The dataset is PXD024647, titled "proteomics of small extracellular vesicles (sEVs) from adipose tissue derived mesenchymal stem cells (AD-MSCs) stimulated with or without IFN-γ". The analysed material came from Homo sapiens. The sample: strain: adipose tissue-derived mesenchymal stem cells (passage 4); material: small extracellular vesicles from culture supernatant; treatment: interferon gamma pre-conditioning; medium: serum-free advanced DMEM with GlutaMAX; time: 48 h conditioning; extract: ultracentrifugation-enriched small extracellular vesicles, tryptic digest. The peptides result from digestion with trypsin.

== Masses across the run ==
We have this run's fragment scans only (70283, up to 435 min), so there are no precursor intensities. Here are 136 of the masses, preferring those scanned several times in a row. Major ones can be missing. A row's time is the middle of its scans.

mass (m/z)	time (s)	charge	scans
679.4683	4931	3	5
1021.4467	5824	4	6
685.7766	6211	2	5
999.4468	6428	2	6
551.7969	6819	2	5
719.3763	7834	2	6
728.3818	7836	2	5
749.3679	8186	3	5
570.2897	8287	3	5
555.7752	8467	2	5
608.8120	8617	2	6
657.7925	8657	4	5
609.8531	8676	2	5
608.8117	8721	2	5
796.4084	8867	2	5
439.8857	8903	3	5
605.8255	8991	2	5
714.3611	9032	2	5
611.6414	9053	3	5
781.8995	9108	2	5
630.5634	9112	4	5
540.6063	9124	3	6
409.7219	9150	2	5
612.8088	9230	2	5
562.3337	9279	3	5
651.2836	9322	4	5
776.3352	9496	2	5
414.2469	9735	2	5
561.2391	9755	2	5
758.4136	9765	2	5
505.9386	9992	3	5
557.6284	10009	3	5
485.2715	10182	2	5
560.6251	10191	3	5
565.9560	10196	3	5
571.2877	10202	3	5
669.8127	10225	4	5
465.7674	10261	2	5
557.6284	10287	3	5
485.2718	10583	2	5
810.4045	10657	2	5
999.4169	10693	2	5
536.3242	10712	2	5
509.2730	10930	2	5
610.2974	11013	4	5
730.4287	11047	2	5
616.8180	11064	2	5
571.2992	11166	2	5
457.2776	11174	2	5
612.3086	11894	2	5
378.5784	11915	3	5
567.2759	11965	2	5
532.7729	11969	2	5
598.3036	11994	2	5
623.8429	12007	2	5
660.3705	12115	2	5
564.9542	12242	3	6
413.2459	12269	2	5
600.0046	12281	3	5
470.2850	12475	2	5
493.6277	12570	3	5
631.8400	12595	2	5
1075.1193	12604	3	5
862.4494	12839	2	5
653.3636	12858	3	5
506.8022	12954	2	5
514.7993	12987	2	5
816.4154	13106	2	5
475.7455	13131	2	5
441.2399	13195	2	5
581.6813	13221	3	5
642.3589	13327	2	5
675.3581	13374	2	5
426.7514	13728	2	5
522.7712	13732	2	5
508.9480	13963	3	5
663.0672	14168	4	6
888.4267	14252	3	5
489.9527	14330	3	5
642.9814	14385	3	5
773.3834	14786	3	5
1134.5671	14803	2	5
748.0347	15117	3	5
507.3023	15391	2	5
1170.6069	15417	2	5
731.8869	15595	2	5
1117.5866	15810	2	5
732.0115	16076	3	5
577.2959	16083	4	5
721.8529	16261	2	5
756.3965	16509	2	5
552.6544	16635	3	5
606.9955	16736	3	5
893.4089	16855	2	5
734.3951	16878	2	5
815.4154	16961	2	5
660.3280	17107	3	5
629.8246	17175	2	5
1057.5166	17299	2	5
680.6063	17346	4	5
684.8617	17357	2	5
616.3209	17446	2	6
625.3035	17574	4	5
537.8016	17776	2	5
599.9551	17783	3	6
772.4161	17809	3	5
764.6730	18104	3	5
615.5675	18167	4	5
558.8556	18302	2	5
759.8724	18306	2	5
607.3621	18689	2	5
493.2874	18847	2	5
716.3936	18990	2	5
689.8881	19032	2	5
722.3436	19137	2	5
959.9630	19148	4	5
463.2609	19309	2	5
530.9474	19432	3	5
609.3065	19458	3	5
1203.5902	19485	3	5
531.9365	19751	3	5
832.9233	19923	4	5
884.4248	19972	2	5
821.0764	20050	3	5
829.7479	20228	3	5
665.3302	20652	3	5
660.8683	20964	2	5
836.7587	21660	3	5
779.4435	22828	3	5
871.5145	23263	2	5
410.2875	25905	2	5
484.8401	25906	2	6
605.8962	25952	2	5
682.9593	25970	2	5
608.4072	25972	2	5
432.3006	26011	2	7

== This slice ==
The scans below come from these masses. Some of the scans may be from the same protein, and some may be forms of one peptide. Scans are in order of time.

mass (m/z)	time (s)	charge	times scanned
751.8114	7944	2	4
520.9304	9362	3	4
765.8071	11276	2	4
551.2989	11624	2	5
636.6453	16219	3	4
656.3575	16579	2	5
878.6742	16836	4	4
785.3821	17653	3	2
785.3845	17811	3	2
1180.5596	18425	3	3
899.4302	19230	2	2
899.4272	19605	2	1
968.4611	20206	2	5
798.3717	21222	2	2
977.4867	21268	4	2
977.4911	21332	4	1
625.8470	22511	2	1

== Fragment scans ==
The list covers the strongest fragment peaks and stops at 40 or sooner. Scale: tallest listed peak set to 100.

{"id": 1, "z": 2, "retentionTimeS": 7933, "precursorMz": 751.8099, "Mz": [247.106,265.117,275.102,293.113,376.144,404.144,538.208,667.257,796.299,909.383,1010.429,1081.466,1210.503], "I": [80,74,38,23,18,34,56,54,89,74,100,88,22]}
Fragment matches:
  538.21 y4
  667.26 y5 +E
  796.30 y6 +E
  909.38 y7 +L
  1010.43 y8 +T
  1081.47 y9 +A
  1210.50 y10 +E
  293.11 b2 +EY
  275.10 b2-H2O
  404.14 b3-H2O
  265.12 a2
First choice: EYEATLEEC[Carbamidomethyl]C[Carbamidomethyl]AK
Estimated confidence: 99%
Lower-ranked matches: none

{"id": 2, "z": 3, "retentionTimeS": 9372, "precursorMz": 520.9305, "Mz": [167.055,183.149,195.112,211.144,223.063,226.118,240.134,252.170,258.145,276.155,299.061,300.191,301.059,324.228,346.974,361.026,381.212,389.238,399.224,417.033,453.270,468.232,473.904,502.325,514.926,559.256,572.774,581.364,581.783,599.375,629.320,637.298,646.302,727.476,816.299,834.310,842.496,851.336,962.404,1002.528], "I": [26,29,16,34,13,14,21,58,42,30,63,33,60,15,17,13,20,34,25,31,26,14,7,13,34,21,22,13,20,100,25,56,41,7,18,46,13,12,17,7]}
Fragment matches:
  276.16 y2 +EK
  389.24 y3 +L
  502.33 y4 +L
  599.38 y5 +P
  300.19 y5 2+
  727.48 y6 +K
  842.50 y7 +D
  1002.53 y8 +C[Carbamidomethyl]
  581.78 y9 2+ +C[Carbamidomethyl]
  646.30 y10 2+ +E
  473.90 y11 3+ +K
  399.22 b3 +[Formyl]-LKE
  559.26 b4 +C[Carbamidomethyl]
  834.31 b6 +C[Carbamidomethyl]D
  962.40 b7 +K
  258.15 y2-H2O
  581.36 y5-H2O
  572.77 y9-H2O 2+
  637.30 y10-H2O 2+
  252.17 b2-H2O
  381.21 b3-H2O
  816.30 b6-H2O
  514.93 precursor-H2O 3+
  183.15 internal PL-CO
  211.14 internal PL
  324.23 internal PLL
  453.27 internal PLLE
First choice: [Formyl]-LKEC[Carbamidomethyl]C[Carbamidomethyl]DKPLLEK
Estimated confidence: 90%
Lower-ranked matches: none

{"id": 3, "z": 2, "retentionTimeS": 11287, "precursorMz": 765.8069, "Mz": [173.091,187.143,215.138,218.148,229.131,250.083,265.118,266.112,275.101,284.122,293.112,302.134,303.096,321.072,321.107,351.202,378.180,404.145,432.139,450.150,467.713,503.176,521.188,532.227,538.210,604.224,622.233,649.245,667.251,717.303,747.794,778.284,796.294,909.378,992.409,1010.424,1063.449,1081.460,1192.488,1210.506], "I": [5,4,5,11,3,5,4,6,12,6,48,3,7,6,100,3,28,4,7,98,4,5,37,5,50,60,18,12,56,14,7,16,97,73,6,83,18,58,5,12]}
Relative to scan 1, the neutral mass is about 27.99 Da heavier. Shared peaks include that scan's y4, y5, y6, y7, y8, y9 and y10. Shifted by that mass: scan 1's b2 to 321.11.
Fragment matches:
  218.15 y2 +AK
  378.18 y3 +C[Carbamidomethyl]
  538.21 y4 +C[Carbamidomethyl]
  667.25 y5 +E
  796.29 y6 +E
  909.38 y7 +L
  1010.42 y8 +T
  1081.46 y9 +A
  1210.51 y10 +E
  321.11 b2 +[Formyl]-EY
  450.15 b3 +E
  521.19 b4 +A
  622.23 b5 +T
  649.25 y5-H2O
  778.28 y6-H2O
  992.41 y8-H2O
  1063.45 y9-H2O
  532.23 y9-H2O 2+
  1192.49 y10-H2O
  303.10 b2-H2O
  432.14 b3-H2O
  503.18 b4-H2O
  604.22 b5-H2O
  717.30 b6-H2O
  293.11 a2
  173.09 internal AT
  187.14 internal TL-CO
  215.14 internal TL
  284.12 internal EAT-H2O
  302.13 internal EAT
First choice: [Formyl]-EYEATLEEC[Carbamidomethyl]C[Carbamidomethyl]AK
Estimated confidence: 90%
Lower-ranked matches: none

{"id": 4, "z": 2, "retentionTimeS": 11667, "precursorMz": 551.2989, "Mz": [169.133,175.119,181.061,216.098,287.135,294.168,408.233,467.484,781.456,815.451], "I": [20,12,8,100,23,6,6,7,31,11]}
Fragment matches: no assignments
First choice: none found

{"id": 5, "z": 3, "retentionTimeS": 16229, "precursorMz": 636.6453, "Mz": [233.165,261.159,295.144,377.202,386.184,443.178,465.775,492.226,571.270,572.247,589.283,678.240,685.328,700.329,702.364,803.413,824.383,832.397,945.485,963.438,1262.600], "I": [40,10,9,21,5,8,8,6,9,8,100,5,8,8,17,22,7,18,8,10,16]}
Fragment matches:
  377.20 y3 +TEK
  492.23 y4 +D
  589.28 y5 +P
  295.14 y5 2+
  702.36 y6 +L
  803.41 y7 +T
  963.44 y8 +C[Carbamidomethyl]
  1262.60 y11 +ADI
  700.33 y12 2+ +H
  824.38 y14 2+ +TF
  261.16 b2 +LF
  832.40 b7
  945.49 b8 +I
  571.27 y5-H2O
  233.17 a2
  386.18 internal TFH
  443.18 internal PDTE
First choice: LFTFHADIC[Carbamidomethyl]TLPDTEK
Estimated confidence: 99%
Lower-ranked matches: none

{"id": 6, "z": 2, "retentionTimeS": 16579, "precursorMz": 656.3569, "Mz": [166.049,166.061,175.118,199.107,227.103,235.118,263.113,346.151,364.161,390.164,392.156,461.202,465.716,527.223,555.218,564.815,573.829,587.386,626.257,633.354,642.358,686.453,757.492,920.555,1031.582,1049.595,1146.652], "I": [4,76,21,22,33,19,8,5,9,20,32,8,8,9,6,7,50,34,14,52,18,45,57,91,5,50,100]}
Fragment matches:
  175.12 y1 +R
  587.39 y5
  686.45 y6 +V
  757.49 y7 +A
  920.56 y8 +Y
  1049.60 y9 +E
  1146.65 y10 +P
  573.83 y10 2+
  166.06 b1 +[Formyl]-H
  263.11 b2 +P
  392.16 b3 +E
  555.22 b4 +Y
  626.26 b5 +A
  1031.58 y9-H2O
  235.12 a2
  364.16 a3
  527.22 a4
  199.11 internal PE-CO
  227.10 internal PE
  390.16 internal PEY
  461.20 internal PEYA
First choice: [Formyl]-HPEYAVSVLLR
Estimated confidence: 90%
Lower-ranked matches: none

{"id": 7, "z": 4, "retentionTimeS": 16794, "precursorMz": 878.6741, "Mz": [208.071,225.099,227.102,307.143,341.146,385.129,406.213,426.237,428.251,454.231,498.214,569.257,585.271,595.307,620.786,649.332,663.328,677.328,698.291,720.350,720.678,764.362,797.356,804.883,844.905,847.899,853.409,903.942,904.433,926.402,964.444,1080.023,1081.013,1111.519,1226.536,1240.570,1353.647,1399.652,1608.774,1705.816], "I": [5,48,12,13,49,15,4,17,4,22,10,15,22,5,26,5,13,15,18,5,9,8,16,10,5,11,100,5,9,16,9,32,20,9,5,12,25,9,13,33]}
Fragment matches:
  307.14 y2 +C[Carbamidomethyl]K
  406.21 y3 +V
  649.33 y5 +KD
  764.36 y6 +D
  964.44 y8 +AE
  1111.52 y9 +F
  1226.54 y10 +D
  1608.77 y14
  804.88 y14 2+
  1705.82 y15 +P
  853.41 y15 2+
  1080.02 y19 2+
  720.35 y19 3+
  225.10 b2 +SH
  385.13 b3 +C[Carbamidomethyl]
  498.21 b4 +I
  569.26 b5 +A
  698.29 b6 +E
  797.36 b7 +V
  926.40 b8 +E
  585.27 b10 2+ +KD
  1240.57 b11 +A
  620.79 b11 2+
  1353.65 b12 +I
  677.33 b12 2+
  903.94 b16 2+
  844.91 y15-NH3 2+
  227.10 internal PE
  341.15 internal PEN
  428.25 internal KDAI
  454.23 internal IPEN
  595.31 internal PPLTAD
  720.68 y19 3+ isotope
First choice: SHC[Carbamidomethyl]IAEVEKDAIPENLPPLTADFAEDKDVC[Carbamidomethyl]K
Estimated confidence: 99%
Lower-ranked matches: none

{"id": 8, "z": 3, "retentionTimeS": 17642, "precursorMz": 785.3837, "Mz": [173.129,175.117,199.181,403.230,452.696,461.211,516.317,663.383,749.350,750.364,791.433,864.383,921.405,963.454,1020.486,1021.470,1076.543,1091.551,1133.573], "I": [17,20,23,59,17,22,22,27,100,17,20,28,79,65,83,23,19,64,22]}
Fragment matches: no assignments
First choice: unknown

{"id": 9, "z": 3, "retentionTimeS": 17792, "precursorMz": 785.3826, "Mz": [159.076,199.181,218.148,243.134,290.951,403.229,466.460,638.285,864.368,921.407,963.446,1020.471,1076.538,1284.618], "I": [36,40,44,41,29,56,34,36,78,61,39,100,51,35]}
Fragment matches: no assignments
First choice: unassigned

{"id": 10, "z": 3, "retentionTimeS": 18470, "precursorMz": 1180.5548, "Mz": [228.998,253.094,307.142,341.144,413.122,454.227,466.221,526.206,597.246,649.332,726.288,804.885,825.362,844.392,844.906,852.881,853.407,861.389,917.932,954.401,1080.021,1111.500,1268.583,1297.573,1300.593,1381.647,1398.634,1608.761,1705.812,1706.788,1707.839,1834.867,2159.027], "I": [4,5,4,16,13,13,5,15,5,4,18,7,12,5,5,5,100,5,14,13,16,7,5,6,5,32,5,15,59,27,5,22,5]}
Compared with scan 7, the neutral mass is about 27.98 Da heavier. Shared peaks include scan 7's y2, y5, y9, y14, y14 2+, y15, y15 2+ and y19 2+. Moved by the same mass, divided by the ion's charge: scan 7's b5 to 597.25, b12 to 1381.65, b16 2+ to 917.93.
Fragment matches:
  307.14 y2 +C[Carbamidomethyl]K
  649.33 y5 +KDV
  1111.50 y9
  1297.57 y11 +AD
  1398.63 y12 +T
  1608.76 y14 +PL
  804.89 y14 2+
  1705.81 y15 +P
  853.41 y15 2+
  2159.03 y19
  1080.02 y19 2+
  253.09 b2 +[Formyl]-SH
  413.12 b3 +C[Carbamidomethyl]
  526.21 b4 +I
  597.25 b5 +A
  726.29 b6 +E
  825.36 b7 +V
  954.40 b8 +E
  1268.58 b11 +KDA
  1381.65 b12 +I
  861.39 b15 2+ +PEN
  1834.87 b16 +L
  917.93 b16 2+
  844.39 y15-H2O 2+
  844.91 y15-NH3 2+
  852.88 b15-NH3 2+
  341.14 internal PEN
  454.23 internal IPEN
First choice: [Formyl]-SHC[Carbamidomethyl]IAEVEKDAIPENLPPLTADFAEDKDVC[Carbamidomethyl]K
Estimated confidence: 85%
Lower-ranked matches: S[Formyl]HC[Carbamidomethyl]IAEVEKDAIPENLPPLTADFAEDKDVC[Carbamidomethyl]K, probability 5%
Positional isomers that this scan does not fully resolve.

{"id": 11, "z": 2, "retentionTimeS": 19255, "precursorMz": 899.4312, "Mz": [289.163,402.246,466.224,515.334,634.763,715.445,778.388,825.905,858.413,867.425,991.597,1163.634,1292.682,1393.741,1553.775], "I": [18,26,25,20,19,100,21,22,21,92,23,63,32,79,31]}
Fragment matches:
  289.16 y2 +NR
  402.25 y3 +L
  515.33 y4 +I
  715.45 y6 +SL
  991.60 y8 +YL
  1163.63 y9 +D[Carbamidomethyl]
  1292.68 y10 +E
  1393.74 y11 +T
  1553.78 y12 +C[Carbamidomethyl]
  825.91 y13 2+ +P
  867.43 precursor-CH4SO 2+
First choice: M[Oxidation]PC[Carbamidomethyl]TED[Carbamidomethyl]YLSLILNR
Estimated confidence: 65%
Lower-ranked matches: MP[Oxidation]C[Carbamidomethyl]TED[Carbamidomethyl]YLSLILNR, probability 5%
Positional isomers that this scan does not fully resolve.

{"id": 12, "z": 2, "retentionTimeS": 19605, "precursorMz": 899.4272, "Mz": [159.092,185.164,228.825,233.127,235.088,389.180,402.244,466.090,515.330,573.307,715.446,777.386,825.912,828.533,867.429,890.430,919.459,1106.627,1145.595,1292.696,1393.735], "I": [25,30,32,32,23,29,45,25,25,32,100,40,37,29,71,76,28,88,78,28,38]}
Fragment matches:
  402.24 y3 +LNR
  515.33 y4 +I
  715.45 y6 +SL
  828.53 y7 +L
  1106.63 y9 +DY
  1292.70 y10 +E[Carbamidomethyl]
  1393.74 y11 +T
  777.39 y12 2+ +C[Carbamidomethyl]
  825.91 y13 2+ +P
  867.43 precursor-CH4SO 2+
  890.43 precursor-H2O 2+
First choice: M[Oxidation]PC[Carbamidomethyl]TE[Carbamidomethyl]DYLSLILNR
Estimated confidence: 70%
Lower-ranked matches: none

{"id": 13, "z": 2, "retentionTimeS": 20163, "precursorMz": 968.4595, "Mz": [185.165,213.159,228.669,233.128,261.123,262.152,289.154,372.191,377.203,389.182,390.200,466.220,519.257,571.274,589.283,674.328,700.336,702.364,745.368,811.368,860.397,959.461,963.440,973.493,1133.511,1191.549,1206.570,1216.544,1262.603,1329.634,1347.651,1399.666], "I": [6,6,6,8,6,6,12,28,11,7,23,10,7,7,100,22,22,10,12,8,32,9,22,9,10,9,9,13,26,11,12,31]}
Against scan 5, this peptide measures about 27.99 Da heavier. The peaks in common include scan 5's y3, y5, y6, y8, y11 and y12 2+. Shifted by that mass: scan 5's b2 to 289.15, b7 to 860.40, b8 to 973.49.
Fragment matches:
  377.20 y3 +TEK
  589.28 y5 +PD
  702.36 y6 +L
  963.44 y8 +C[Carbamidomethyl]T
  1191.55 y10 +DI
  1262.60 y11 +A
  1399.67 y12 +H
  700.34 y12 2+
  289.15 b2 +[Formyl]-LF
  390.20 b3 +T
  674.33 b5 +FH
  745.37 b6 +A
  860.40 b7 +D
  973.49 b8 +I
  1133.51 b9 +C[Carbamidomethyl]
  1347.65 b11 +TL
  571.27 y5-H2O
  372.19 b3-H2O
  519.26 b4-H2O
  1216.54 b10-H2O
  1329.63 b11-H2O
  959.46 precursor-H2O 2+
First choice: [Formyl]-LFTFHADIC[Carbamidomethyl]TLPDTEK
Estimated confidence: 80%
Lower-ranked matches: none

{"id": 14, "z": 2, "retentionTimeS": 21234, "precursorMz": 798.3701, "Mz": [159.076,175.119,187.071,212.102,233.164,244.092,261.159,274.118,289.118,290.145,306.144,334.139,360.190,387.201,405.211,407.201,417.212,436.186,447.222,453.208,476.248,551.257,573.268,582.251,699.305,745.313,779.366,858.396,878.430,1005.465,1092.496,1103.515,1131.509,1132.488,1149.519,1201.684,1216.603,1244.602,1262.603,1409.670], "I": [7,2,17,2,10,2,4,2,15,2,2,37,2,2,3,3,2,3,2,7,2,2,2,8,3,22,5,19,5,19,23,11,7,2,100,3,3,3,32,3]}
Fragment matches:
  175.12 y1 +R
  290.15 y2 +S[Formyl]
  453.21 y3 +Y
  582.25 y4 +E
  745.31 y5 +Y
  858.40 y6 +L
  1005.47 y7 +F
  1092.50 y8 +S
  1149.52 y9 +G
  1262.60 y10 +L
  1409.67 y11 +F
  187.07 b2 +DA
  334.14 b3 +F
  447.22 b4 +L
  436.19 y3-NH3
  1131.51 y9-H2O
  1132.49 y9-NH3
  1244.60 y10-H2O
  573.27 b6-H2O
  159.08 a2
  306.14 a3
  233.16 internal FL-CO
  261.16 internal FL
  405.21 internal FLGS
First choice: DAFLGSFLYEYS[Formyl]R
Estimated confidence: 90%
Lower-ranked matches: none

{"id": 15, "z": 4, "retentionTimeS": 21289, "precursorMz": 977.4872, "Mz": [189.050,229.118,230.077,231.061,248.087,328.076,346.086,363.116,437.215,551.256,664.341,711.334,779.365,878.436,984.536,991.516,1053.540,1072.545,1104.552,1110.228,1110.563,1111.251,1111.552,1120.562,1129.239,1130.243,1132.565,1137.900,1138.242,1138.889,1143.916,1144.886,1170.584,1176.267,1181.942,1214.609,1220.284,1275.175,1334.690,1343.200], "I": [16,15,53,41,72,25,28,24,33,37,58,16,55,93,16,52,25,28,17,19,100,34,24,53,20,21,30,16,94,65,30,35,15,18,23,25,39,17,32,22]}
Fragment matches: no assignments
First choice: unknown

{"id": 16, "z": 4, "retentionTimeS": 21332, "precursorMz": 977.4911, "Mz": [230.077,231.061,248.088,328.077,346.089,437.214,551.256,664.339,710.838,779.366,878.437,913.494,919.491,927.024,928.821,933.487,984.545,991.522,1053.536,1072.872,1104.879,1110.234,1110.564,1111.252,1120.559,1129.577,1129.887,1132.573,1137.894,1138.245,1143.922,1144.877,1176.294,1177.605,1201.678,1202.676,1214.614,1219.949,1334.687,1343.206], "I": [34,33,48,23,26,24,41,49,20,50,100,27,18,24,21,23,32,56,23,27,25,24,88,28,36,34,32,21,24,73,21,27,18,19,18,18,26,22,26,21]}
Fragment matches: no assignments
First choice: none found

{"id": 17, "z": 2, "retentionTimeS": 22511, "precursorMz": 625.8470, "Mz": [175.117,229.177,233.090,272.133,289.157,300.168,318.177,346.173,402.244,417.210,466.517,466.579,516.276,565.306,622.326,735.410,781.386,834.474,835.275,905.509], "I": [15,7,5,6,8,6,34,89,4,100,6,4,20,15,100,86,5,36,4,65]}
Fragment matches:
  175.12 y1 +R
  289.16 y2 +N
  402.24 y3 +L
  565.31 y4 +Y
  622.33 y5 +G
  735.41 y6 +L
  834.47 y7 +V
  905.51 y8 +A
  233.09 b2 +[Formyl]-FG
  346.17 b3 +I
  417.21 b4 +A
  516.28 b5 +V
  272.13 y2-NH3
  318.18 a3
First choice: [Formyl]-FGIAVLGYLNR
Estimated confidence: 90%
Lower-ranked matches: none

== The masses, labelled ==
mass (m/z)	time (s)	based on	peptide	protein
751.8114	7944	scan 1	EYEATLEEC[Carbamidomethyl]C[Carbamidomethyl]AK	ALB of Bos taurus, a contaminant
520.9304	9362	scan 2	[Formyl]-LKEC[Carbamidomethyl]C[Carbamidomethyl]DKPLLEK	ALB of Bos taurus, a contaminant
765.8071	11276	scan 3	[Formyl]-EYEATLEEC[Carbamidomethyl]C[Carbamidomethyl]AK	ALB of Bos taurus, a contaminant
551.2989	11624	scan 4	unassigned	-
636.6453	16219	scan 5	LFTFHADIC[Carbamidomethyl]TLPDTEK	ALB of Bos taurus, a contaminant
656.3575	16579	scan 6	[Formyl]-HPEYAVSVLLR	ALB of Bos taurus, a contaminant
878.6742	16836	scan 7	SHC[Carbamidomethyl]IAEVEKDAIPENLPPLTADFAEDKDVC[Carbamidomethyl]K	ALB of Bos taurus, a contaminant
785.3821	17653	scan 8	unassigned	-
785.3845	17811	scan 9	unassigned	-
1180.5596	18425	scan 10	[Formyl]-SHC[Carbamidomethyl]IAEVEKDAIPENLPPLTADFAEDKDVC[Carbamidomethyl]K (site uncertain)	ALB of Bos taurus, a contaminant
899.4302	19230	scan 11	M[Oxidation]PC[Carbamidomethyl]TED[Carbamidomethyl]YLSLILNR (uncertain)	ALB of Bos taurus, a contaminant, if the peptide is right
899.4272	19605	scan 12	M[Oxidation]PC[Carbamidomethyl]TE[Carbamidomethyl]DYLSLILNR (uncertain)	ALB of Bos taurus, a contaminant, if the peptide is right
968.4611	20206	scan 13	[Formyl]-LFTFHADIC[Carbamidomethyl]TLPDTEK (uncertain)	ALB of Bos taurus, a contaminant, if the peptide is right
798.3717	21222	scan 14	DAFLGSFLYEYS[Formyl]R	ALB of Bos taurus, a contaminant
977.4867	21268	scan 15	unassigned	-
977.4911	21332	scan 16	unassigned	-
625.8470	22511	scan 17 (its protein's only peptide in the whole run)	[Formyl]-FGIAVLGYLNR	ITGA2 (rests on one peptide)

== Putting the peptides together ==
- Scans 1, 2, 3, 5, 6, 7, 10 and 14: 6 peptides of Albumin (ALB, P02769, Bos taurus), a common contaminant. These scans cover residues 298-340, 347-359, 361-371, 375-386 and 529-544 of its 607 residues. Scans 11, 12 and 13 may belong here too.